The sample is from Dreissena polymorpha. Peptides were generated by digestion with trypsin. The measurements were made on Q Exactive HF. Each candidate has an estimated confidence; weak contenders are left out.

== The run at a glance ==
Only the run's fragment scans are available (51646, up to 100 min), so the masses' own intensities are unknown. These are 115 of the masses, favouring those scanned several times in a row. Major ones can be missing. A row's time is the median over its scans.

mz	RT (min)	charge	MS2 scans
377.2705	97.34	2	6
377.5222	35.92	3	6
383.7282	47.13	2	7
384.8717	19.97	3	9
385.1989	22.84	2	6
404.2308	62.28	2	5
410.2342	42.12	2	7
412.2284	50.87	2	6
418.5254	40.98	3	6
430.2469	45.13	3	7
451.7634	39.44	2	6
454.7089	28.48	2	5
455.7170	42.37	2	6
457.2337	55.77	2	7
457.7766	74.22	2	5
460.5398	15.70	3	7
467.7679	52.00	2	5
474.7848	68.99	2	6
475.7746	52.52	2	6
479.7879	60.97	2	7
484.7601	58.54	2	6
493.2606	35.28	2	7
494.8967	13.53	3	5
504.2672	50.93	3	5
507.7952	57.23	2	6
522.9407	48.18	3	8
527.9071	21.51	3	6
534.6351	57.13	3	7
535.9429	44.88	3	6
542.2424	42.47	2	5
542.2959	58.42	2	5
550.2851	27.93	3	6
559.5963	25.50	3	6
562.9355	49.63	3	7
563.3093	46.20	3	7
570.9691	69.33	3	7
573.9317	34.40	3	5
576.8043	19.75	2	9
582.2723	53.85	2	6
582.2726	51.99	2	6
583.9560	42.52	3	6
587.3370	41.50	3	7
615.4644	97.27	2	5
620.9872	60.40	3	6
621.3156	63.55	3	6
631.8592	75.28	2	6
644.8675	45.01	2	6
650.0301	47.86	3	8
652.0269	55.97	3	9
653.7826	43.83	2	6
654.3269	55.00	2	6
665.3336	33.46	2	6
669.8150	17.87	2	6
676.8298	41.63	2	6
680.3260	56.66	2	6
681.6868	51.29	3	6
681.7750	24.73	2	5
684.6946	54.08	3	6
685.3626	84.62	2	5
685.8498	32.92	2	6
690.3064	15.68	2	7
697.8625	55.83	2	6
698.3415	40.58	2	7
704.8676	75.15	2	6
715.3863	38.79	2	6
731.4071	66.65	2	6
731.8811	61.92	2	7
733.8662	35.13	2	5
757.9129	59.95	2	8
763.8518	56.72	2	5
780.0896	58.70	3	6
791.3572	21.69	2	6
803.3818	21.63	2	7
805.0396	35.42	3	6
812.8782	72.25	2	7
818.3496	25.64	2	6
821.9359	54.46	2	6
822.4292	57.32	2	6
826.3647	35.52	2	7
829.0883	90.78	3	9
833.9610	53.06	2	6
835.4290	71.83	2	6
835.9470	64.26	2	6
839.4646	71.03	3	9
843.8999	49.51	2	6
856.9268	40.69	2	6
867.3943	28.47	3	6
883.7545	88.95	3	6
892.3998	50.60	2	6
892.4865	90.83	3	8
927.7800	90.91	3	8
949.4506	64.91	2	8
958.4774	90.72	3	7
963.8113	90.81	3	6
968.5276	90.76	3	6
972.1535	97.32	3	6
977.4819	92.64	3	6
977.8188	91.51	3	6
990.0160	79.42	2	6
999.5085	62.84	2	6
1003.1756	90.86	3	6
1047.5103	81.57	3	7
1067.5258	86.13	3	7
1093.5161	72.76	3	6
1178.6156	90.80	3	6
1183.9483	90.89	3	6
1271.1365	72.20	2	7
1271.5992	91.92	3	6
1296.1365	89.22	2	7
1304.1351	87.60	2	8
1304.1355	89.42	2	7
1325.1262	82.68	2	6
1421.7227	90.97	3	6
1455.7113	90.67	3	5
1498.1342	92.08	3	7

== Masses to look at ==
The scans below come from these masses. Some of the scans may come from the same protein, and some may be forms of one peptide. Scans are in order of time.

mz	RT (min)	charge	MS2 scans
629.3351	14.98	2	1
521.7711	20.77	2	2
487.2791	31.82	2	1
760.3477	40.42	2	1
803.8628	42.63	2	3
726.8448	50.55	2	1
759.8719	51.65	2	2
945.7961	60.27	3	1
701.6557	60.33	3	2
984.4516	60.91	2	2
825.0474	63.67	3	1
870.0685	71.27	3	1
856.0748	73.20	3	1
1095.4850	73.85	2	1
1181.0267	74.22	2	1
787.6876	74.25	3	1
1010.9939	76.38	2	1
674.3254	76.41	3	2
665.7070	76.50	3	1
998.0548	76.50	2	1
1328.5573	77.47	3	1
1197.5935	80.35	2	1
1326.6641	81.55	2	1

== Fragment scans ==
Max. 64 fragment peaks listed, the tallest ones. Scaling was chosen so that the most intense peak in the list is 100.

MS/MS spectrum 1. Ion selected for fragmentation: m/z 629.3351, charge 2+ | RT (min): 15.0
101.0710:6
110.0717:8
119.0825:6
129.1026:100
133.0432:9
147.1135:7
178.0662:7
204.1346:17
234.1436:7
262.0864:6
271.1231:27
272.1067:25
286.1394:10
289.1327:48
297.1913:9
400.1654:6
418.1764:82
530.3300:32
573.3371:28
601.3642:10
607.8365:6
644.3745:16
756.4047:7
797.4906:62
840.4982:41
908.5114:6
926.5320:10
Best candidate: C(cam)KEPVAPAK(carb)SK (0.85) or another sequence or form (0.15)
Protein: Sushi, von Willebrand factor type A, EGF and pentraxin domain-containing protein 1 (DPMN_082738, A0A9D3Y9T2)
Marked peaks:
y1+	147.1135
y2+	234.1436
y5+	573.3371
y6+	644.3745
y8+	840.4982
b2+	289.1327
b3+	418.1764
y1-H2O+	129.1026
b2-H2O+	271.1231
b2-NH3+	272.1067
b3-H2O+	400.1654
a1+	133.0432

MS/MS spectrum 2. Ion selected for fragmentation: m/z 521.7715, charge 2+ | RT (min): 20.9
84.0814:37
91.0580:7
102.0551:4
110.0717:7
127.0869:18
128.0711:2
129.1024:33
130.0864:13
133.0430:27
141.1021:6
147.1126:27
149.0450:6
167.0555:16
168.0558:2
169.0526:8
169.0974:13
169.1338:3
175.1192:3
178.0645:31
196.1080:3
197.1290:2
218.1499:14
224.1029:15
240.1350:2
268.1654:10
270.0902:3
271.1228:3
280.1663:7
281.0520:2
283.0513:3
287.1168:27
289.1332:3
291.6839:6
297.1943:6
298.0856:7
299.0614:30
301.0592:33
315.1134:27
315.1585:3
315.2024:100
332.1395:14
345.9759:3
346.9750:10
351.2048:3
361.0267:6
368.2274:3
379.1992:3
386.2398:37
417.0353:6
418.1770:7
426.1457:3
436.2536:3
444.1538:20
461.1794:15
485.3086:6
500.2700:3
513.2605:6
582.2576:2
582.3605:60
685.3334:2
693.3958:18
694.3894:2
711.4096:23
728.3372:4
Best candidate: C(cam)K(carb)EPVAPAK (0.85) or (carb)-C(cam)KEPVAPAK (0.05)
The doubt is over which residue is modified.
Protein: Sushi, von Willebrand factor type A, EGF and pentraxin domain-containing protein 1 (DPMN_082738, A0A9D3Y9T2)
Marked peaks (first sequence):
y1+	147.1126
y2+	218.1499
y3+	315.2024
y4+	386.2398
y5+	485.3086
y6+	582.3605
y6++	291.6839
y7+	711.4096
b2+	332.1395
b3+	461.1794
b6+	728.3372
y1-H2O+	129.1024
y1-NH3+	130.0864
y3-H2O+	297.1943
y4-H2O+	368.2274
y7-H2O+	693.3958
b2-NH3+	315.1134
b3-NH3+	444.1538
a1+	133.0430
p-NH3++	513.2605
AP-CO internal	141.1021
AP internal	169.0974
PV-CO internal	169.1338
PV internal	197.1290
APA internal	240.1350
PVA internal	268.1654
PVAPA internal	436.2536
immonium K-NH3	84.0814
immonium E	102.0551

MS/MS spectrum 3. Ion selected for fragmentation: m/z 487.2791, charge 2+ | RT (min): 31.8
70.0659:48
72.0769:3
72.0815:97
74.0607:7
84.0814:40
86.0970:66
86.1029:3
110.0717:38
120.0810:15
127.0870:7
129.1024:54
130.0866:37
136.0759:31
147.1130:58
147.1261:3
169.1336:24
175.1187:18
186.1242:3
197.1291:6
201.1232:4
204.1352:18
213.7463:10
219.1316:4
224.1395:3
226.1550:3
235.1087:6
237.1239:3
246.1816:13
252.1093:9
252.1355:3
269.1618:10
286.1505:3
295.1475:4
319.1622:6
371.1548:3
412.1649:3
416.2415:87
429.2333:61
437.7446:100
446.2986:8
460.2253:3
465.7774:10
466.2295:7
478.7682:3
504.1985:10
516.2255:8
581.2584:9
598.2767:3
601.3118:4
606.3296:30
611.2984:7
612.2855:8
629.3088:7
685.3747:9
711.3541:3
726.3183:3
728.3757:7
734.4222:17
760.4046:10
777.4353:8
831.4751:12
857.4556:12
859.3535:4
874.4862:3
Best candidate: VPK(carb)C(cam)SLVK (0.90)
Protein: Sushi, von Willebrand factor type A, EGF and pentraxin domain-containing protein 1 (DPMN_082738, A0A9D3Y9T2)
Marked peaks:
y1+	147.1130
y2+	246.1816
y4+	446.2986
y5+	606.3296
y6+	777.4353
y7+	874.4862
y7++	437.7446
b2+	197.1291
b6+	728.3757
y1-H2O+	129.1024
y1-NH3+	130.0866
y6-NH3+	760.4046
y7-NH3+	857.4556
y7-NH3++	429.2333
b6-NH3+	711.3541
a2+	169.1336
p-NH3++	478.7682
SL internal	201.1232
PK(carb) internal	269.1618
C(cam)SLV internal	460.2253
PK(carb)C(cam)S internal	516.2255
PK(carb)C(cam)SL internal	629.3088
immonium P	70.0659
immonium V	72.0815
immonium K-NH3	84.0814
immonium L/I	86.0970

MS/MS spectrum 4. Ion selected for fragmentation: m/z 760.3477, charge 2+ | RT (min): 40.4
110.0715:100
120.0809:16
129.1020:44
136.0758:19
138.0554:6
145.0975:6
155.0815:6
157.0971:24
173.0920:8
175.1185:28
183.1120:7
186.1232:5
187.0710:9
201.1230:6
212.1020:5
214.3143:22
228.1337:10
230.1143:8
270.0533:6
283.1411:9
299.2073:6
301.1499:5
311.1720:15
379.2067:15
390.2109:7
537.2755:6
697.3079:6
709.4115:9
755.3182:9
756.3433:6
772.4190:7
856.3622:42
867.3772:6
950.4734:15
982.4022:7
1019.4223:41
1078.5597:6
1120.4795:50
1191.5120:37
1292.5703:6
Best candidate: VGATATYTC(cam)SEGFR (0.99)
Protein: Sushi, von Willebrand factor type A, EGF and pentraxin domain-containing protein 1 (DPMN_082738, A0A9D3Y9T2)
Marked peaks:
y1+	175.1185
y3+	379.2067
y6+	755.3182
y7+	856.3622
y8+	1019.4223
y9+	1120.4795
y10+	1191.5120
y11+	1292.5703
b2+	157.0971
b3+	228.1337
b4-H2O+	311.1720
a2+	129.1020
AT-CO internal	145.0975
AT-H2O internal	155.0815
AT internal	173.0920
EG internal	187.0710
GAT-H2O internal	212.1020
GAT internal	230.1143
GATA internal	301.1499
immonium F	120.0809
immonium Y	136.0758

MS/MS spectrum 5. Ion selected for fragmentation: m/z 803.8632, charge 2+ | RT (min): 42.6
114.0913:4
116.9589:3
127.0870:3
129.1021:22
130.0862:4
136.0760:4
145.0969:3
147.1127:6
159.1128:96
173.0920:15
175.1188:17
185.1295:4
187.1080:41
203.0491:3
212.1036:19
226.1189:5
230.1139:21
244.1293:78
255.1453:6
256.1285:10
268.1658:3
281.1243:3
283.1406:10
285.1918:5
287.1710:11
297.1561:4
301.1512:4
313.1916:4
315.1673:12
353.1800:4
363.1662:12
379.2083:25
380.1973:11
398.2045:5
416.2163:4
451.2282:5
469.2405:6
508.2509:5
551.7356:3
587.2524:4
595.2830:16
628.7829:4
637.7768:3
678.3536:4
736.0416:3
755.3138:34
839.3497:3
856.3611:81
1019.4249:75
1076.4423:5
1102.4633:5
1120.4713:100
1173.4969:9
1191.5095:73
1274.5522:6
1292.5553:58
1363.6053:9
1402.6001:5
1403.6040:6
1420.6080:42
Relative to scan 4, this peptide measures about 87.03 Da heavier. The peaks in common include that scan's y1+, y3+, y6+, y7+, y8+, y9+, y10+ and y11+. Shifted by that mass: scan 4's b2+ to 244.1293 (b3+ here), b3+ to 315.1673 (b4+ here).
Best candidate: SVGATATYTC(cam)SEGFR (0.99)
Protein: Sushi, von Willebrand factor type A, EGF and pentraxin domain-containing protein 1 (DPMN_082738, A0A9D3Y9T2)
Marked peaks:
y1+	175.1188
y3+	379.2083
y4+	508.2509
y5+	595.2830
y6+	755.3138
y7+	856.3611
y8+	1019.4249
y9+	1120.4713
y10+	1191.5095
y11+	1292.5553
y12+	1363.6053
y13+	1420.6080
b2+	187.1080
b3+	244.1293
b4+	315.1673
b5+	416.2163
y9-H2O+	1102.4633
y9-H2O++	551.7356
y10-H2O+	1173.4969
y10-H2O++	587.2524
y11-H2O+	1274.5522
y11-H2O++	637.7768
y13-H2O+	1402.6001
b3-H2O+	226.1189
b4-H2O+	297.1561
b5-H2O+	398.2045
b6-H2O+	469.2405
a2+	159.1128
a4+	287.1710
AT-CO internal	145.0969
AT internal	173.0920
GAT-H2O internal	212.1036
GAT internal	230.1139
GATA internal	301.1512
immonium Y	136.0760
y13-H2O+ M+1	1403.6040

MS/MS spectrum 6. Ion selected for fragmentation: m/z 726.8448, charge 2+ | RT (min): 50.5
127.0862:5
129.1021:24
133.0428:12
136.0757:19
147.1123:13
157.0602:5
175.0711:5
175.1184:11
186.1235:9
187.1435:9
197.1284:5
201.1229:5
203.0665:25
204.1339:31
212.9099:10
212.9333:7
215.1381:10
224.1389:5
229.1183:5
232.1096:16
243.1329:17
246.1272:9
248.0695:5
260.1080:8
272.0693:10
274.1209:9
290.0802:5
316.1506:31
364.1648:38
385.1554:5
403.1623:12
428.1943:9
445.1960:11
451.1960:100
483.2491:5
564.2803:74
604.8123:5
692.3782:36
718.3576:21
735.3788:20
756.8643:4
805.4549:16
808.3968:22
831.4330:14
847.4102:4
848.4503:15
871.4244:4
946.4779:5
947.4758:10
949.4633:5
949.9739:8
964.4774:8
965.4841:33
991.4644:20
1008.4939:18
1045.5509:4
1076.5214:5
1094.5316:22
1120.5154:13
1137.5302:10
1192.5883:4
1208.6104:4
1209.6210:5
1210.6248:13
Best candidate: SDIEC(cam)LK(carb)ISC(cam)GK (0.90)
Protein: Sushi, von Willebrand factor type A, EGF and pentraxin domain-containing protein 1 (DPMN_082738, A0A9D3Y9T2)
Marked peaks:
y1+	147.1123
y2+	204.1339
y3+	364.1648
y4+	451.1960
y5+	564.2803
y6+	735.3788
y8+	1008.4939
y9+	1137.5302
b2+	203.0665
b3+	316.1506
b4+	445.1960
y1-H2O+	129.1021
y2-H2O+	186.1235
y6-NH3+	718.3576
y7-NH3+	831.4330
y8-NH3+	991.4644
y9-NH3+	1120.5154
a2+	175.0711
IS internal	201.1229
IE-CO internal	215.1381
DI internal	229.1183
IE internal	243.1329
C(cam)L-CO internal	246.1272
SC(cam) internal	248.0695
EC(cam)-H2O internal	272.0693
C(cam)L internal	274.1209
EC(cam) internal	290.0802
IEC(cam)-H2O internal	385.1554
IEC(cam) internal	403.1623
immonium C(cam)	133.0428

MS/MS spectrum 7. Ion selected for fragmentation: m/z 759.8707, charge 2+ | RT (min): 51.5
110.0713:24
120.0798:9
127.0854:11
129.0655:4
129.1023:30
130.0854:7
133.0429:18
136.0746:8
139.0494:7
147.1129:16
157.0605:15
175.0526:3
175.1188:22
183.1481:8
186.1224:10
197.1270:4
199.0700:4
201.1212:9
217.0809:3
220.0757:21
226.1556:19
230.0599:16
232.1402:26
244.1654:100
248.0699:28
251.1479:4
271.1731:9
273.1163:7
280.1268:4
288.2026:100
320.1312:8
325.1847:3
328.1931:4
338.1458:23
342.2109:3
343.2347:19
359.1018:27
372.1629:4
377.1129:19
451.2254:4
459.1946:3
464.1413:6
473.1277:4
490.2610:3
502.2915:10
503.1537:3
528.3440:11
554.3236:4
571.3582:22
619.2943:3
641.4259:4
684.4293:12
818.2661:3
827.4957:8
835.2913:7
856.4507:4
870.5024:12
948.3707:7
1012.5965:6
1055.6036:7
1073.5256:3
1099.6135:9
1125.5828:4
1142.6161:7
Best candidate: C(cam)SESGQWIGK(carb)VPK (0.90)
Protein: Sushi, von Willebrand factor type A, EGF and pentraxin domain-containing protein 1 (DPMN_082738, A0A9D3Y9T2)
Marked peaks:
y1+	147.1129
y2+	244.1654
y3+	343.2347
y5+	571.3582
y6+	684.4293
y7+	870.5024
y9+	1055.6036
y10+	1142.6161
b2+	248.0699
b3+	377.1129
b4+	464.1413
b7+	835.2913
b8+	948.3707
y1-H2O+	129.1023
y1-NH3+	130.0854
y2-H2O+	226.1556
y5-NH3+	554.3236
y10-NH3+	1125.5828
b2-H2O+	230.0599
b3-H2O+	359.1018
b5-H2O+	503.1537
b7-NH3+	818.2661
a1+	133.0429
a2+	220.0757
VP internal	197.1270
SE-H2O internal	199.0700
SE internal	217.0809
IGK(carb) internal	342.2109
SGQW internal	459.1946

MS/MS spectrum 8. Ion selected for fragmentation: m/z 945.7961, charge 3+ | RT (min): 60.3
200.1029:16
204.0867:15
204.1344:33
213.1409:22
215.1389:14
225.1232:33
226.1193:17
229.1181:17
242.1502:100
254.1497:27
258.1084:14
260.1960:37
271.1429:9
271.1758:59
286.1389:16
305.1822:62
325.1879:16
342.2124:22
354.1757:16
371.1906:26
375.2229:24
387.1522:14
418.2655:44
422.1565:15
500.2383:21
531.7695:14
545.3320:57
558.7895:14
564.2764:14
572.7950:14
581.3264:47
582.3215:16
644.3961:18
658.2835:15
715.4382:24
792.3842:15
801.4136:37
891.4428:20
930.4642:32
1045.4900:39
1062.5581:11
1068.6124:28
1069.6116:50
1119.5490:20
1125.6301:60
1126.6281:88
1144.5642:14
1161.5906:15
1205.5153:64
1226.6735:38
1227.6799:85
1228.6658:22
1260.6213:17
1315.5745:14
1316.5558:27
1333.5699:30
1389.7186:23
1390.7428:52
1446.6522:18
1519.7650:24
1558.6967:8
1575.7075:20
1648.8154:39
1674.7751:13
Best candidate: VK(carb)ASGNKYGNVVELQC(cam)DEGYYLTGK (0.90)
Protein: Sushi, von Willebrand factor type A, EGF and pentraxin domain-containing protein 1 (DPMN_082738, A0A9D3Y9T2)
Marked peaks:
y2+	204.1344
y3+	305.1822
y4+	418.2655
y5+	581.3264
y7+	801.4136
y8+	930.4642
y9+	1045.4900
y10+	1205.5153
y11+	1333.5699
y12+	1446.6522
y13+	1575.7075
y14+	1674.7751
b2+	271.1758
b3+	342.2124
b10++	531.7695
b11+	1161.5906
b13+	1389.7186
y11-H2O+	1315.5745
y11-NH3+	1316.5558
y11-H2O++	658.2835
y13-NH3+	1558.6967
b2-NH3+	254.1497
b3-NH3+	325.1879
b11-NH3+	1144.5642
b11-NH3++	572.7950
ELQ internal	371.1906

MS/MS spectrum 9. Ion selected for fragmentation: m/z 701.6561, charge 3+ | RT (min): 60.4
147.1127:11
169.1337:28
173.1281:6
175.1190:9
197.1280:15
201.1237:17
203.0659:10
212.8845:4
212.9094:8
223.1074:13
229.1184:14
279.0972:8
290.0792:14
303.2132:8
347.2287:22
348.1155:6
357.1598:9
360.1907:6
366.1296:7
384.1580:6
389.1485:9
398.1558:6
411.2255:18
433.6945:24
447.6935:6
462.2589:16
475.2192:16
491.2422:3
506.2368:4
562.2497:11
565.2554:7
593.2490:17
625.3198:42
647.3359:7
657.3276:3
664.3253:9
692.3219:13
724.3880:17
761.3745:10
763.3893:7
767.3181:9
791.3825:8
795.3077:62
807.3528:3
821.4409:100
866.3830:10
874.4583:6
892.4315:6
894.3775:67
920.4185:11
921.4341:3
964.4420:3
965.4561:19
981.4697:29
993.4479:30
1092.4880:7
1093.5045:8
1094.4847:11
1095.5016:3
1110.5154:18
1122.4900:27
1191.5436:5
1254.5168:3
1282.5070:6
Best candidate: SDFRC(cam)EVVEC(cam)PVYDSLK (0.99)
Protein: Sushi, von Willebrand factor type A, EGF and pentraxin domain-containing protein 1 (DPMN_082738, A0A9D3Y9T2)
Marked peaks:
y1+	147.1127
y3+	347.2287
y4+	462.2589
y5+	625.3198
y6+	724.3880
y7+	821.4409
y7++	411.2255
y8+	981.4697
y8++	491.2422
y9+	1110.5154
b2+	203.0659
b4+	506.2368
b6+	795.3077
b6++	398.1558
b7+	894.3775
b7++	447.6935
b8+	993.4479
b9+	1122.4900
b10+	1282.5070
y8-NH3+	964.4420
b6-H2O++	389.1485
a6+	767.3181
a7+	866.3830
a8+	965.4561
a10+	1254.5168
PV-CO internal	169.1337
SL-CO internal	173.1281
PV internal	197.1280
SL internal	201.1237
EV internal	229.1184
YD internal	279.0972
C(cam)E internal	290.0792
C(cam)PV internal	357.1598
PVY internal	360.1907
YDS internal	366.1296
PVYD internal	475.2192
PVYDS internal	562.2497
FRC(cam)E internal	593.2490

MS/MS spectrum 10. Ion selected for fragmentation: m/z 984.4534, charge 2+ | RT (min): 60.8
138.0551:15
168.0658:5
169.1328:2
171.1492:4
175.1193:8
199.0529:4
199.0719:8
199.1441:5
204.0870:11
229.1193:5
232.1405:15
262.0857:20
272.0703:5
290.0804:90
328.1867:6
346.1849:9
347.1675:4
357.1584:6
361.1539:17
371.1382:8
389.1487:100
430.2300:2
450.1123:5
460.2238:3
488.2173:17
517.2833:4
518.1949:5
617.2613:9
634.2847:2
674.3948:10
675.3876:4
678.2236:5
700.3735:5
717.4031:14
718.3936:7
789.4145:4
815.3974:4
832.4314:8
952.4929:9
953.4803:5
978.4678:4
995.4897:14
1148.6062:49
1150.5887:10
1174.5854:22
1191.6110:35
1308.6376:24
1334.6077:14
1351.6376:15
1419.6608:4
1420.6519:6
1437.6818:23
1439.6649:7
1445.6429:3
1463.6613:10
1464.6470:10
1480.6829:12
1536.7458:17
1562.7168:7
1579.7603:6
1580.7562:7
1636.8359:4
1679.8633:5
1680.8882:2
Best candidate: C(cam)EVVEC(cam)PVYDSLK(carb)NGR (0.90)
Protein: Sushi, von Willebrand factor type A, EGF and pentraxin domain-containing protein 1 (DPMN_082738, A0A9D3Y9T2)
Marked peaks:
y1+	175.1193
y2+	232.1405
y3+	346.1849
y4+	517.2833
y6+	717.4031
y7+	832.4314
y8+	995.4897
y10+	1191.6110
y11+	1351.6376
y12+	1480.6829
y13+	1579.7603
b2+	290.0804
b3+	389.1487
b4+	488.2173
b5+	617.2613
y6-NH3+	700.3735
y7-NH3+	815.3974
y8-NH3+	978.4678
y10-NH3+	1174.5854
y11-NH3+	1334.6077
y12-NH3+	1463.6613
y13-NH3+	1562.7168
b2-H2O+	272.0703
b3-H2O+	371.1382
a2+	262.0857
a3+	361.1539
a4+	460.2238
VV-CO internal	171.1492
VV internal	199.1441
EV internal	229.1193
EVV internal	328.1867
C(cam)PV internal	357.1584
y13+ M+1	1580.7562

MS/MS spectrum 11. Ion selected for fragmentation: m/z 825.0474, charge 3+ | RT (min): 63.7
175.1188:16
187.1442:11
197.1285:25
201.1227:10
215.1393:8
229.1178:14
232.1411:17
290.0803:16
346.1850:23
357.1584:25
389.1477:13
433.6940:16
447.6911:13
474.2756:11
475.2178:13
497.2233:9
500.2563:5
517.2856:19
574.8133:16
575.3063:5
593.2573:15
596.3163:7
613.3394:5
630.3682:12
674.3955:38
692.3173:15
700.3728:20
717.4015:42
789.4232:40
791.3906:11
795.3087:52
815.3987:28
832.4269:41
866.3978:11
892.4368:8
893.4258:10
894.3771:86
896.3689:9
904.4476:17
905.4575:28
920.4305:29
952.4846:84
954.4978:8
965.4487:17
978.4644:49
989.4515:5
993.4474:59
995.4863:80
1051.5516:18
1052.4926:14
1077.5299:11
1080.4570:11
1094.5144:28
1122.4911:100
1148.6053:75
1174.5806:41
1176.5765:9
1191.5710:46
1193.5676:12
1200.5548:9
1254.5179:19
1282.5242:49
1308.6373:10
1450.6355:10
Against scan 10, the neutral mass is about 505.23 Da heavier. Recurring here: that scan's y1+, y2+, y3+, y4+, y6+, y7+ and y8+. Moved by the same mass: that scan's b2+ to 795.3087 (b6+ here), b3+ to 894.3771 (b7+ here), b4+ to 993.4474 (b8+ here), b5+ to 1122.4911 (b9+ here).
Best candidate: SDFRC(cam)EVVEC(cam)PVYDSLK(carb)NGR (0.90)
Protein: Sushi, von Willebrand factor type A, EGF and pentraxin domain-containing protein 1 (DPMN_082738, A0A9D3Y9T2)
Marked peaks:
y1+	175.1188
y2+	232.1411
y3+	346.1850
y4+	517.2856
y5+	630.3682
y6+	717.4015
y7+	832.4269
y8+	995.4863
y10++	596.3163
y15++	904.4476
y19++	1193.5676
b6+	795.3087
b7+	894.3771
b7++	447.6911
b8+	993.4474
b8++	497.2233
b9+	1122.4911
b10+	1282.5242
y4-NH3+	500.2563
y5-NH3+	613.3394
y6-NH3+	700.3728
y7-NH3+	815.3987
y8-NH3+	978.4644
y9-NH3+	1077.5299
y10-NH3+	1174.5806
b6-H2O++	389.1477
a8+	965.4487
a10+	1254.5179
PV internal	197.1285
SL internal	201.1227
EV internal	229.1178
C(cam)E internal	290.0803
C(cam)PV internal	357.1584
PVYD internal	475.2178

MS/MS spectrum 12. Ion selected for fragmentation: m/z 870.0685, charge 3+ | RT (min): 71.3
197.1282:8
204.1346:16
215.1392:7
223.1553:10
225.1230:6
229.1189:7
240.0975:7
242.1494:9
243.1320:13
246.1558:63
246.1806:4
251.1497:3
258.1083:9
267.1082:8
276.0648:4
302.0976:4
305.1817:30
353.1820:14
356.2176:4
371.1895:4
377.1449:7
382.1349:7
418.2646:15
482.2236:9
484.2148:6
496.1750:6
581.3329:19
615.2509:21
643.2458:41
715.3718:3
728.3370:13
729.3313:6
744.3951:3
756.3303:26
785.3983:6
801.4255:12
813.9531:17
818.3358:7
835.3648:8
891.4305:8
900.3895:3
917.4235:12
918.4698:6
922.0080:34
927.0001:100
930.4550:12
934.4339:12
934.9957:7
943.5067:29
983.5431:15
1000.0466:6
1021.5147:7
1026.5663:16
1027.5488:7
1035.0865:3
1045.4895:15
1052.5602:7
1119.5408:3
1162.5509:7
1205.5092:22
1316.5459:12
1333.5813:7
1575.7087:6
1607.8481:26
Against scan 8, this peptide measures about 227.18 Da lighter. The peaks in common include scan 8's y4+, y5+, y7+, y8+, y9+, y10+, y11+ and y13+. Shifted by that mass: that scan's b13+ to 1162.5509 (b11+ here).
Best candidate: ASGNK(carb)YGNVVELQC(cam)DEGYYLTGK (0.85) or another sequence or form (0.15)
Protein: Sushi, von Willebrand factor type A, EGF and pentraxin domain-containing protein 1 (DPMN_082738, A0A9D3Y9T2)
Marked peaks:
y2+	204.1346
y3+	305.1817
y4+	418.2646
y5+	581.3329
y6+	744.3951
y7+	801.4255
y8+	930.4550
y9+	1045.4895
y10+	1205.5092
y11+	1333.5813
y13+	1575.7087
b8+	835.3648
b9+	934.4339
b11+	1162.5509
y11-NH3+	1316.5459
b5-NH3+	484.2148
b8-NH3+	818.3358
b9-NH3+	917.4235
DEG internal	302.0976

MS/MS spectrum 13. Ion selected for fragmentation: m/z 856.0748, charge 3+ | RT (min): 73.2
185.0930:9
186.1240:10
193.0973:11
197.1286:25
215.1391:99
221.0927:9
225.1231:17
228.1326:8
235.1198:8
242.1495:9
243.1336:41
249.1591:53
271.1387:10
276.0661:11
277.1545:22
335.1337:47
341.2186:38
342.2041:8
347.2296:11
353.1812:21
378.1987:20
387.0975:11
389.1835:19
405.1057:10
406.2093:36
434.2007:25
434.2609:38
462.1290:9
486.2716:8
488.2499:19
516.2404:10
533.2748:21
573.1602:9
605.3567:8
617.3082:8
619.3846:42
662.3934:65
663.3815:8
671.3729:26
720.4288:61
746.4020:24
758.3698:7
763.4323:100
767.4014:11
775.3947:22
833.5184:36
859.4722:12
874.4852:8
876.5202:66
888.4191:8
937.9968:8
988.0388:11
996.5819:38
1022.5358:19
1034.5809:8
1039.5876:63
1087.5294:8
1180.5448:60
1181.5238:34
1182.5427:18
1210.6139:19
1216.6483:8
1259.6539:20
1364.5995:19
Best candidate: YGNVVELQC(cam)DEGYYLTGK(carb)SSLK (0.90)
Protein: Sushi, von Willebrand factor type A, EGF and pentraxin domain-containing protein 1 (DPMN_082738, A0A9D3Y9T2)
Marked peaks:
y3+	347.2296
y4+	434.2609
y5+	605.3567
y6+	662.3934
y7+	763.4323
y8+	876.5202
y9+	1039.5876
y11+	1259.6539
b2+	221.0927
b3+	335.1337
b4+	434.2007
b5+	533.2748
b7+	775.3947
b12+	1364.5995
y7-NH3+	746.4020
y8-NH3+	859.4722
y9-NH3+	1022.5358
b5-NH3+	516.2404
b7-NH3+	758.3698
a2+	193.0973
a4+	406.2093
GNV internal	271.1387
VEL internal	342.2041
C(cam)DE-H2O internal	387.0975
C(cam)DE internal	405.1057
C(cam)DEG internal	462.1290

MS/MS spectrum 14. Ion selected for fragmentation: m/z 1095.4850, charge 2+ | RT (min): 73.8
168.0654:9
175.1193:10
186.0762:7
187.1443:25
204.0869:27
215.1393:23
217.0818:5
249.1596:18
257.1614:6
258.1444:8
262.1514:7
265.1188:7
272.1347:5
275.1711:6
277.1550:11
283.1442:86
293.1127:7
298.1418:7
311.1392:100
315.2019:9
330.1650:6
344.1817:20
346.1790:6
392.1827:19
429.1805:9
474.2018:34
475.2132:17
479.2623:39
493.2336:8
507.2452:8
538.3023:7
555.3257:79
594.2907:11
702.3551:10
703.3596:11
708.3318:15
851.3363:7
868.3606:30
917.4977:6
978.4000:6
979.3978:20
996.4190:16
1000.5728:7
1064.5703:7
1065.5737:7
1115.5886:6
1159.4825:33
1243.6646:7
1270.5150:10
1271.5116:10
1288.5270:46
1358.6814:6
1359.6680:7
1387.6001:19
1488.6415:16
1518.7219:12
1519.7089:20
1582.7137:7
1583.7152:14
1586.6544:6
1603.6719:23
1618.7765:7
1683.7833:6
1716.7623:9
Best candidate: YFYLDTVEYQC(cam)NDGFQK (0.90)
Protein: Sushi, von Willebrand factor type A, EGF and pentraxin domain-containing protein 1 (DPMN_082738, A0A9D3Y9T2)
Marked peaks:
y2+	275.1711
y4+	479.2623
y5+	594.2907
y6+	708.3318
y7+	868.3606
y8+	996.4190
y9+	1159.4825
y10+	1288.5270
y11+	1387.6001
y12+	1488.6415
y13+	1603.6719
y14+	1716.7623
b2+	311.1392
b3+	474.2018
y2-H2O+	257.1614
y2-NH3+	258.1444
y7-NH3+	851.3363
y8-H2O+	978.4000
y8-NH3+	979.3978
y10-H2O+	1270.5150
y10-NH3+	1271.5116
y13-NH3+	1586.6544
a2+	283.1442
DT internal	217.0818
YL-CO internal	249.1596
EY-CO internal	265.1188
YL internal	277.1550
EY internal	293.1127
LDT internal	330.1650
YLD internal	392.1827

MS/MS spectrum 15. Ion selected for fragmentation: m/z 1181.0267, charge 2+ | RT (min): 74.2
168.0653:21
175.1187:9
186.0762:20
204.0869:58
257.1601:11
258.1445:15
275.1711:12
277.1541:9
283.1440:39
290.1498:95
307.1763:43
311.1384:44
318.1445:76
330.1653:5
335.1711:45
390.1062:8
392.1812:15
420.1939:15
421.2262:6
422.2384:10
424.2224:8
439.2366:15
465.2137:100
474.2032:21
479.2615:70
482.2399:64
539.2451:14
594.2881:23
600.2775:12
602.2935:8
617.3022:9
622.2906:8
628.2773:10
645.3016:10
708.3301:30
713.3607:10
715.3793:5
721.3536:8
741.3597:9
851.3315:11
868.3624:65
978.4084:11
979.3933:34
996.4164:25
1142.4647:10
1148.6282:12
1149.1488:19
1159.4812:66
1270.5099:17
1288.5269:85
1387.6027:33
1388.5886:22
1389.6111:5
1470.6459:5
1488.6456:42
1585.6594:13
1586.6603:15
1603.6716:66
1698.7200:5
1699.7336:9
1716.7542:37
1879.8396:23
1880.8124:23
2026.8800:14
Against scan 14, this peptide measures about 171.08 Da heavier. Shared peaks include that scan's y7+, y8+, y9+, y10+, y11+, y12+, y13+ and y14+.
Best candidate: (carb)-KYFYLDTVEYQC(cam)NDGFQK (0.65) or K(carb)YFYLDTVEYQC(cam)NDGFQK (0.20)
The doubt is over which residue is modified.
Protein: Sushi, von Willebrand factor type A, EGF and pentraxin domain-containing protein 1 (DPMN_082738, A0A9D3Y9T2)
Marked peaks (first sequence):
y2+	275.1711
y3+	422.2384
y4+	479.2615
y5+	594.2881
y6+	708.3301
y7+	868.3624
y8+	996.4164
y9+	1159.4812
y10+	1288.5269
y11+	1387.6027
y12+	1488.6456
y13+	1603.6716
y14+	1716.7542
y16+	2026.8800
b2+	335.1711
b3+	482.2399
b4+	645.3016
y2-H2O+	257.1601
y2-NH3+	258.1445
y7-NH3+	851.3315
y8-H2O+	978.4084
y8-NH3+	979.3933
y9-NH3+	1142.4647
y10-H2O+	1270.5099
y12-H2O+	1470.6459
y13-H2O+	1585.6594
y14-NH3+	1699.7336
b2-NH3+	318.1445
b3-NH3+	465.2137
b4-NH3+	628.2773
b5-NH3+	741.3597
a2+	307.1763
YL internal	277.1541
YF-CO internal	283.1440
YF internal	311.1384
LDT internal	330.1653
C(cam)ND internal	390.1062
YLD internal	392.1812
FYL internal	424.2224
YFY internal	474.2032
y13-H2O+ M+1	1586.6603

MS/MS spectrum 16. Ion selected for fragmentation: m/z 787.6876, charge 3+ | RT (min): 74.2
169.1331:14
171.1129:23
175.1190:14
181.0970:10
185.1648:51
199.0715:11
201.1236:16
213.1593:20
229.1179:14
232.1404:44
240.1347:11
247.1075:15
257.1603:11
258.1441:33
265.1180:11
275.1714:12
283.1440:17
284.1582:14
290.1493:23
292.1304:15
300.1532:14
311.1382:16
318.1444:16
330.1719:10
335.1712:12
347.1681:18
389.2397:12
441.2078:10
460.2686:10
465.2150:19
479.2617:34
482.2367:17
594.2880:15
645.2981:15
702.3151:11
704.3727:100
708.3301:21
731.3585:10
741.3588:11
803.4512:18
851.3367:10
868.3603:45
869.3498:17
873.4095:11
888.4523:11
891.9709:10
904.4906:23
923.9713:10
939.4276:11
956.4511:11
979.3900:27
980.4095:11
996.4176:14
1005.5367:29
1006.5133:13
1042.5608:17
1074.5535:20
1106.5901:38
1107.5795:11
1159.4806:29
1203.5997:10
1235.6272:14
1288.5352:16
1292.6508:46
Against scan 14, the neutral mass is about 171.09 Da heavier. The peaks in common include that scan's y2+, y4+, y5+, y6+, y7+, y8+, y9+ and y10+. Shifted by that mass: that scan's b2+ to 482.2367 (b3+ here), b3+ to 645.2981 (b4+ here).
Best candidate: K(carb)YFYLDTVEYQC(cam)NDGFQK (0.75) or (carb)-KYFYLDTVEYQC(cam)NDGFQK (0.15)
The doubt is over which residue is modified.
Protein: Sushi, von Willebrand factor type A, EGF and pentraxin domain-containing protein 1 (DPMN_082738, A0A9D3Y9T2)
Marked peaks (first sequence):
y2+	275.1714
y4+	479.2617
y4++	240.1347
y5+	594.2880
y6+	708.3301
y7+	868.3603
y8+	996.4176
y9+	1159.4806
y10+	1288.5352
b2+	335.1712
b3+	482.2367
b4+	645.2981
b6+	873.4095
y2-H2O+	257.1603
y2-NH3+	258.1441
y7-NH3+	851.3367
y8-NH3+	979.3900
b2-NH3+	318.1444
b3-NH3+	465.2150
b5-NH3+	741.3588
b7-H2O+	956.4511

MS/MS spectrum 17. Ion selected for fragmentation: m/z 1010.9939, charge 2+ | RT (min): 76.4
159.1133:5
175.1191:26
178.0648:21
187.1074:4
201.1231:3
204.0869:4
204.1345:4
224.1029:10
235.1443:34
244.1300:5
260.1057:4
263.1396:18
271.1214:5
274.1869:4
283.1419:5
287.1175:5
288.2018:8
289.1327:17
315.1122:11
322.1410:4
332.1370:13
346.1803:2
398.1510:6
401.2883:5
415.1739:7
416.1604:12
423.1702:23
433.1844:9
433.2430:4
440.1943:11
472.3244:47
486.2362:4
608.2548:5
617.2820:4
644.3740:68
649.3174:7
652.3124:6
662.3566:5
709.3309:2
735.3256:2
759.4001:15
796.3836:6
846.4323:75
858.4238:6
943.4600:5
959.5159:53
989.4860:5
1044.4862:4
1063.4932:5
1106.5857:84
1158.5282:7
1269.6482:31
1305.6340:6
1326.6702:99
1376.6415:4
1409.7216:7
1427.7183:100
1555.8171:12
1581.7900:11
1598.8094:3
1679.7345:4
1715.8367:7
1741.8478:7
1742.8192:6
Best candidate: YVC(cam)K(carb)TGYFISDGDALLR (0.90)
Protein: Sushi, von Willebrand factor type A, EGF and pentraxin domain-containing protein 1 (DPMN_082738, A0A9D3Y9T2)
Marked peaks:
y1+	175.1191
y2+	288.2018
y3+	401.2883
y4+	472.3244
y6+	644.3740
y7+	759.4001
y8+	846.4323
y9+	959.5159
y10+	1106.5857
y11+	1269.6482
y12+	1326.6702
y13+	1427.7183
y14+	1598.8094
b2+	263.1396
b3+	423.1702
y14-NH3+	1581.7900
b9-NH3+	1158.5282
a2+	235.1443
IS internal	201.1231
VC(cam) internal	260.1057
TGY internal	322.1410
C(cam)K(carb) internal	332.1370
C(cam)K(carb)T-H2O internal	415.1739
C(cam)K(carb)T internal	433.1844

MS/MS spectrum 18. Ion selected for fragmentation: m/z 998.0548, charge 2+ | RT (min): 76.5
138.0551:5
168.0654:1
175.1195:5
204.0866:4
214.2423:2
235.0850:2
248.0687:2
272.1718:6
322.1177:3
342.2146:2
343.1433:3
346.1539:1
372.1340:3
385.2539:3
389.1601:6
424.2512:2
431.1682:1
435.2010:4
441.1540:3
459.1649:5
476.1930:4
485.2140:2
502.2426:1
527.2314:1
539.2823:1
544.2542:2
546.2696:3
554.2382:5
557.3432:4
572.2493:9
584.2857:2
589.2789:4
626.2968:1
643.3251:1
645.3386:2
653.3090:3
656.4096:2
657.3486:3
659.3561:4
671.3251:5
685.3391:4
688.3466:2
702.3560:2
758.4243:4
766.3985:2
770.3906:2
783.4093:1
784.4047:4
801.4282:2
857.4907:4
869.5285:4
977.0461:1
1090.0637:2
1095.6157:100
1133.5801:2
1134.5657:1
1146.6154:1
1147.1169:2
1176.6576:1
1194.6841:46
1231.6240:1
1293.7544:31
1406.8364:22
Best candidate: ISC(cam)GK(carb)LVVPENVVATLPR (0.90)
Protein: Sushi, von Willebrand factor type A, EGF and pentraxin domain-containing protein 1 (DPMN_082738, A0A9D3Y9T2)
Marked peaks:
y1+	175.1195
y2+	272.1718
y3+	385.2539
y5+	557.3432
y6+	656.4096
y8+	869.5285
y10+	1095.6157
y11+	1194.6841
y12+	1293.7544
y13+	1406.8364
b5+	589.2789
b6+	702.3560
b7+	801.4282
b3-H2O+	343.1433
b5-NH3+	572.2493
b6-NH3+	685.3391
b7-NH3+	784.4047
SC(cam) internal	248.0687
GK(carb)L internal	342.2146
C(cam)GK(carb) internal	389.1601
SC(cam)GK(carb) internal	476.1930
C(cam)GK(carb)L internal	502.2426
PENVV internal	539.2823

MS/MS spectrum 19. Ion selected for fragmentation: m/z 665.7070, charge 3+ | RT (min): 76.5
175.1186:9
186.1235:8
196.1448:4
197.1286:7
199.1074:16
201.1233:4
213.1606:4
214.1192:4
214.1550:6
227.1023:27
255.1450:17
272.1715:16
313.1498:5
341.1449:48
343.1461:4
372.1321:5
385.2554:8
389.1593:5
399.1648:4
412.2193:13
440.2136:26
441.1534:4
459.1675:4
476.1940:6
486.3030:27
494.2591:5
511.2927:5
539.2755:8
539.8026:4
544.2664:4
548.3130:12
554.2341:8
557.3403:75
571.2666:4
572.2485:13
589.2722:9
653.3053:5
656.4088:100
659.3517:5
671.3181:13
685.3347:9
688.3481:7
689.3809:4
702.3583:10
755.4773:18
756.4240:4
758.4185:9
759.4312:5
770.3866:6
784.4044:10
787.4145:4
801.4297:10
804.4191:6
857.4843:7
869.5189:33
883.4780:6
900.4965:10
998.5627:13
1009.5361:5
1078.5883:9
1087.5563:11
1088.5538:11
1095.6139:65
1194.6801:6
The same neutral mass as scan 18, in a different charge state and at about the same time. Shared peaks include scan 18's y1+, y2+, y3+, y5+, y6+, y8+, y10+ and y11+.
Best candidate: ISC(cam)GK(carb)LVVPENVVATLPR (0.90)
Protein: Sushi, von Willebrand factor type A, EGF and pentraxin domain-containing protein 1 (DPMN_082738, A0A9D3Y9T2)
Marked peaks:
y1+	175.1186
y2+	272.1715
y3+	385.2554
y4+	486.3030
y5+	557.3403
y6+	656.4088
y7+	755.4773
y8+	869.5189
y9+	998.5627
y10+	1095.6139
y10++	548.3130
y11+	1194.6801
b2+	201.1233
b5+	589.2722
b6+	702.3583
b7+	801.4297
b8+	900.4965
y2-NH3+	255.1450
y10-NH3+	1078.5883
y10-NH3++	539.8026
b3-H2O+	343.1461
b5-H2O+	571.2666
b5-NH3+	572.2485
b6-NH3+	685.3347
b7-NH3+	784.4044
b8-NH3+	883.4780
NV-CO internal	186.1235
VP internal	197.1286
PE-CO internal	199.1074
LV internal	213.1606
NV internal	214.1192
PE internal	227.1023
PEN internal	341.1449
C(cam)GK(carb) internal	389.1593
VPEN internal	440.2136
SC(cam)GK(carb) internal	476.1940

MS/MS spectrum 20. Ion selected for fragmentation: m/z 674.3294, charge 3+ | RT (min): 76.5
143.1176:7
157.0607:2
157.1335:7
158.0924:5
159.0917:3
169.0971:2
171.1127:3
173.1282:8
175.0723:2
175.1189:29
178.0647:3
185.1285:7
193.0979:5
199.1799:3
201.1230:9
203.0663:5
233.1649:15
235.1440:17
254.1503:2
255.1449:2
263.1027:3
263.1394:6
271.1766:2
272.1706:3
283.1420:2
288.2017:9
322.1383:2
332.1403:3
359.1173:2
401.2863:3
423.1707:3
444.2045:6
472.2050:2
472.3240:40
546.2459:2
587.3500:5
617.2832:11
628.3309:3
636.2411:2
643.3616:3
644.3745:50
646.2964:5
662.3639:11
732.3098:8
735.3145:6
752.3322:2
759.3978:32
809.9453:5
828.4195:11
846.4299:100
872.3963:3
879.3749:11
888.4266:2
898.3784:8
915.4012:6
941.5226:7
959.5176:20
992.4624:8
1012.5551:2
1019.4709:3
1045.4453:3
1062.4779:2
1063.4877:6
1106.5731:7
Same neutral mass as scan 17, in a different charge state and at about the same time. The peaks in common include scan 17's y2+, y3+, y4+, y6+, y7+, y8+, y9+ and y10+.
Best candidate: YVC(cam)K(carb)TGYFISDGDALLR (0.90)
Protein: Sushi, von Willebrand factor type A, EGF and pentraxin domain-containing protein 1 (DPMN_082738, A0A9D3Y9T2)
Marked peaks:
y1+	175.1189
y2+	288.2017
y3+	401.2863
y4+	472.3240
y5+	587.3500
y6+	644.3745
y7+	759.3978
y8+	846.4299
y9+	959.5176
y10+	1106.5731
b2+	263.1394
b3+	423.1707
b6+	752.3322
b7+	915.4012
b8+	1062.4779
y1-NH3+	158.0924
y2-NH3+	271.1766
y8-H2O+	828.4195
b6-NH3+	735.3145
b7-NH3+	898.3784
b8-NH3+	1045.4453
a2+	235.1440
AL-CO internal	157.1335
IS-CO internal	173.1282
SD-CO internal	175.0723
AL internal	185.1285
IS internal	201.1230
SD internal	203.0663
TGY internal	322.1383
C(cam)K(carb) internal	332.1403
DGDA internal	359.1173

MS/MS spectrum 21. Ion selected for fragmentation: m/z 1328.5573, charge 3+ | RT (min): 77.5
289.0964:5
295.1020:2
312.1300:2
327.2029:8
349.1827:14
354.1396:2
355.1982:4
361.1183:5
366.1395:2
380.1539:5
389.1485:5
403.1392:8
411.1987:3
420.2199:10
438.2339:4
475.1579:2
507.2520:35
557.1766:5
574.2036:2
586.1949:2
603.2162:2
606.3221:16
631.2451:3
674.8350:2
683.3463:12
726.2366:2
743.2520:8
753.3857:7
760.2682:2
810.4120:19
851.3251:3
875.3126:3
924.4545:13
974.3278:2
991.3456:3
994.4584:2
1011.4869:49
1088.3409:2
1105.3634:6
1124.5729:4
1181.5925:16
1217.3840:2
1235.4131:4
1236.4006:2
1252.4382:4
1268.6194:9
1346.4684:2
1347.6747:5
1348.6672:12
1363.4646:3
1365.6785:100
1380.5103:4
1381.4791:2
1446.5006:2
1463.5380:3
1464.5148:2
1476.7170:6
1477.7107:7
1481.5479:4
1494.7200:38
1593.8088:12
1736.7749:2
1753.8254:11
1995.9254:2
Best candidate: C(cam)GANGNWDDDFQTFC(cam)AENQC(cam)VEPSGISNGFVSASSR (0.90)
Protein: Sushi, von Willebrand factor type A, EGF and pentraxin domain-containing protein 1 (DPMN_082738, A0A9D3Y9T2)
Marked peaks:
y3+	349.1827
y4+	420.2199
y5+	507.2520
y6+	606.3221
y7+	753.3857
y8+	810.4120
y9+	924.4545
y10+	1011.4869
y11+	1124.5729
y12+	1181.5925
y13+	1268.6194
y14+	1365.6785
y14++	683.3463
y15+	1494.7200
y17+	1753.8254
y19+	1995.9254
b3+	289.0964
b4+	403.1392
b6+	574.2036
b8+	875.3126
b10+	1105.3634
b11+	1252.4382
b13+	1481.5479
y10-NH3+	994.4584
y14-H2O+	1347.6747
y14-NH3+	1348.6672
y14-NH3++	674.8350
y15-H2O+	1476.7170
y15-NH3+	1477.7107
y17-NH3+	1736.7749
b6-NH3+	557.1766
b7-NH3+	743.2520
b10-NH3+	1088.3409
b11-NH3+	1235.4131
b12-NH3+	1363.4646
b13-H2O+	1463.5380
b13-NH3+	1464.5148
PSGI internal	355.1982
C(cam)AE internal	361.1183
C(cam)VE internal	389.1485
C(cam)AEN internal	475.1579

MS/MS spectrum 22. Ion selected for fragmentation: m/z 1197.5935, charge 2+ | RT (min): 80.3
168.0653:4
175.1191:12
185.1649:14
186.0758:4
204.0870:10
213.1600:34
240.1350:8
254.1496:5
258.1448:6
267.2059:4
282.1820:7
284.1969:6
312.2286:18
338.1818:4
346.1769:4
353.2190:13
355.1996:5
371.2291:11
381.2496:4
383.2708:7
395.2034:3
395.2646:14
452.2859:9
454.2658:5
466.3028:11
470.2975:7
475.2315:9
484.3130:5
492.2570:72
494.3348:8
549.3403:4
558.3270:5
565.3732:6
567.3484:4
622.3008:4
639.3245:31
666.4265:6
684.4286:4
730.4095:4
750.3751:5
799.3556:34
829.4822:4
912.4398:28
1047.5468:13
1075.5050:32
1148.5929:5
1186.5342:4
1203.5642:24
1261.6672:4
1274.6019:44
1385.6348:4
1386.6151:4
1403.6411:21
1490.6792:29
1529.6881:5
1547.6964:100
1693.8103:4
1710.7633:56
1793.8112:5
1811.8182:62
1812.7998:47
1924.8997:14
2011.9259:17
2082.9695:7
Best candidate: VLVASLTYGSEAQYLC(cam)FPGYR (0.99)
Protein: Sushi, von Willebrand factor type A, EGF and pentraxin domain-containing protein 1 (DPMN_082738, A0A9D3Y9T2)
Marked peaks:
y1+	175.1191
y2+	338.1818
y3+	395.2034
y4+	492.2570
y5+	639.3245
y6+	799.3556
y7+	912.4398
y8+	1075.5050
y9+	1203.5642
y10+	1274.6019
y11+	1403.6411
y12+	1490.6792
y13+	1547.6964
y14+	1710.7633
y15+	1811.8182
y16+	1924.8997
y17+	2011.9259
y18+	2082.9695
b2+	213.1600
b3+	312.2286
b5+	470.2975
b7+	684.4286
y4-NH3+	475.2315
y5-NH3+	622.3008
y9-NH3+	1186.5342
y11-H2O+	1385.6348
y11-NH3+	1386.6151
y13-H2O+	1529.6881
y15-H2O+	1793.8112
b5-H2O+	452.2859
b6-H2O+	565.3732
b8-H2O+	829.4822
a2+	185.1649
VAS-H2O internal	240.1350
VAS internal	258.1448
LVA internal	284.1969
LVAS internal	371.2291

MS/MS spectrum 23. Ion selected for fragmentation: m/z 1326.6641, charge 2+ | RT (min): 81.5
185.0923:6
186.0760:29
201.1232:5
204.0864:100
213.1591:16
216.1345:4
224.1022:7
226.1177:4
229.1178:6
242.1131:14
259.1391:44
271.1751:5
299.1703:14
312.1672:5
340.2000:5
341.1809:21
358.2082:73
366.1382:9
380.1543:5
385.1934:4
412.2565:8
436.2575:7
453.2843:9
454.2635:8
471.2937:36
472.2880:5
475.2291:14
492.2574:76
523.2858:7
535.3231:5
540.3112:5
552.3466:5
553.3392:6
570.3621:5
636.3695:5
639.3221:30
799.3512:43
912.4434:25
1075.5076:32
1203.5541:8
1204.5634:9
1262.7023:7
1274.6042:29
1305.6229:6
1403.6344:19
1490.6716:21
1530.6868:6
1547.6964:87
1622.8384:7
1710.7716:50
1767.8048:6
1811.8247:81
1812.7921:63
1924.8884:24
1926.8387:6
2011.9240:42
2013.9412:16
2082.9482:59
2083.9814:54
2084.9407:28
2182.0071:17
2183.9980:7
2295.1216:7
Relative to scan 22, this peptide measures about 258.14 Da heavier. Recurring here: scan 22's y11+, y12+, y13+, y14+, y15+, y16+, y17+ and y18+. Shifted by that mass: that scan's b2+ to 471.2937 (b4+ here), b3+ to 570.3621 (b5+ here).
Best candidate: SK(carb)VLVASLTYGSEAQYLC(cam)FPGYR (0.85) or another sequence or form (0.15)
Protein: Sushi, von Willebrand factor type A, EGF and pentraxin domain-containing protein 1 (DPMN_082738, A0A9D3Y9T2)
Marked peaks:
y4+	492.2574
y5+	639.3221
y6+	799.3512
y7+	912.4434
y8+	1075.5076
y9+	1203.5541
y10+	1274.6042
y11+	1403.6344
y12+	1490.6716
y13+	1547.6964
y14+	1710.7716
y15+	1811.8247
y16+	1924.8884
y17+	2011.9240
y18+	2082.9482
y19+	2182.0071
y20+	2295.1216
b2+	259.1391
b3+	358.2082
b4+	471.2937
b5+	570.3621
y4-NH3+	475.2291
y13-NH3+	1530.6868
b2-NH3+	242.1131
b3-H2O+	340.2000
b3-NH3+	341.1809
b4-H2O+	453.2843
b4-NH3+	454.2635
b5-H2O+	552.3466
b5-NH3+	553.3392
SL internal	201.1232
VL internal	213.1591
K(carb)V internal	271.1751
y9+ M+1	1204.5634

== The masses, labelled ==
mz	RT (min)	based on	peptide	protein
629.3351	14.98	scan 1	C(cam)KEPVAPAK(carb)SK	Sushi, von Willebrand factor type A, EGF and pentraxin domain-containing protein 1 (A0A9D3Y9T2)
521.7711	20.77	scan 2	C(cam)K(carb)EPVAPAK (site uncertain)	Sushi, von Willebrand factor type A, EGF and pentraxin domain-containing protein 1 (A0A9D3Y9T2)
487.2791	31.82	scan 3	VPK(carb)C(cam)SLVK	Sushi, von Willebrand factor type A, EGF and pentraxin domain-containing protein 1 (A0A9D3Y9T2)
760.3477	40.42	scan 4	VGATATYTC(cam)SEGFR	Sushi, von Willebrand factor type A, EGF and pentraxin domain-containing protein 1 (A0A9D3Y9T2)
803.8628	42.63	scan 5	SVGATATYTC(cam)SEGFR	Sushi, von Willebrand factor type A, EGF and pentraxin domain-containing protein 1 (A0A9D3Y9T2)
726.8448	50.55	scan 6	SDIEC(cam)LK(carb)ISC(cam)GK	Sushi, von Willebrand factor type A, EGF and pentraxin domain-containing protein 1 (A0A9D3Y9T2)
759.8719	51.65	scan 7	C(cam)SESGQWIGK(carb)VPK	Sushi, von Willebrand factor type A, EGF and pentraxin domain-containing protein 1 (A0A9D3Y9T2)
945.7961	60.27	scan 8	VK(carb)ASGNKYGNVVELQC(cam)DEGYYLTGK	Sushi, von Willebrand factor type A, EGF and pentraxin domain-containing protein 1 (A0A9D3Y9T2)
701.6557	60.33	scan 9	SDFRC(cam)EVVEC(cam)PVYDSLK	Sushi, von Willebrand factor type A, EGF and pentraxin domain-containing protein 1 (A0A9D3Y9T2)
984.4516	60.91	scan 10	C(cam)EVVEC(cam)PVYDSLK(carb)NGR	Sushi, von Willebrand factor type A, EGF and pentraxin domain-containing protein 1 (A0A9D3Y9T2)
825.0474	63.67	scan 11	SDFRC(cam)EVVEC(cam)PVYDSLK(carb)NGR	Sushi, von Willebrand factor type A, EGF and pentraxin domain-containing protein 1 (A0A9D3Y9T2)
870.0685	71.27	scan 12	ASGNK(carb)YGNVVELQC(cam)DEGYYLTGK	Sushi, von Willebrand factor type A, EGF and pentraxin domain-containing protein 1 (A0A9D3Y9T2)
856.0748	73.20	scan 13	YGNVVELQC(cam)DEGYYLTGK(carb)SSLK	Sushi, von Willebrand factor type A, EGF and pentraxin domain-containing protein 1 (A0A9D3Y9T2)
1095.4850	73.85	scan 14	YFYLDTVEYQC(cam)NDGFQK	Sushi, von Willebrand factor type A, EGF and pentraxin domain-containing protein 1 (A0A9D3Y9T2)
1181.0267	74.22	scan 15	(carb)-KYFYLDTVEYQC(cam)NDGFQK (site uncertain)	Sushi, von Willebrand factor type A, EGF and pentraxin domain-containing protein 1 (A0A9D3Y9T2)
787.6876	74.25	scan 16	K(carb)YFYLDTVEYQC(cam)NDGFQK (site uncertain)	Sushi, von Willebrand factor type A, EGF and pentraxin domain-containing protein 1 (A0A9D3Y9T2)
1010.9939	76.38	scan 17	YVC(cam)K(carb)TGYFISDGDALLR	Sushi, von Willebrand factor type A, EGF and pentraxin domain-containing protein 1 (A0A9D3Y9T2)
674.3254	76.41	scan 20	YVC(cam)K(carb)TGYFISDGDALLR	Sushi, von Willebrand factor type A, EGF and pentraxin domain-containing protein 1 (A0A9D3Y9T2)
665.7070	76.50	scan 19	ISC(cam)GK(carb)LVVPENVVATLPR	Sushi, von Willebrand factor type A, EGF and pentraxin domain-containing protein 1 (A0A9D3Y9T2)
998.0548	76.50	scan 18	ISC(cam)GK(carb)LVVPENVVATLPR	Sushi, von Willebrand factor type A, EGF and pentraxin domain-containing protein 1 (A0A9D3Y9T2)
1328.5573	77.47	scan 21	C(cam)GANGNWDDDFQTFC(cam)AENQC(cam)VEPSGISNGFVSASSR	Sushi, von Willebrand factor type A, EGF and pentraxin domain-containing protein 1 (A0A9D3Y9T2)
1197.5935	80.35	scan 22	VLVASLTYGSEAQYLC(cam)FPGYR	Sushi, von Willebrand factor type A, EGF and pentraxin domain-containing protein 1 (A0A9D3Y9T2)
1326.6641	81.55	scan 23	SK(carb)VLVASLTYGSEAQYLC(cam)FPGYR	Sushi, von Willebrand factor type A, EGF and pentraxin domain-containing protein 1 (A0A9D3Y9T2)

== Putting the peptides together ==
- Scans 1, 2, 3, 4, 5, 6, 7, 8, 9, 10, 11, 12, 13, 14, 15, 16, 17, 18, 19, 20, 21, 22 and 23: 20 peptides of Sushi, von Willebrand factor type A, EGF and pentraxin domain-containing protein 1 (DPMN_082738, A0A9D3Y9T2). These scans cover residues 2743-2760, 2777-2801, 2839-2938 and 2991-3057 of its 3661 residues.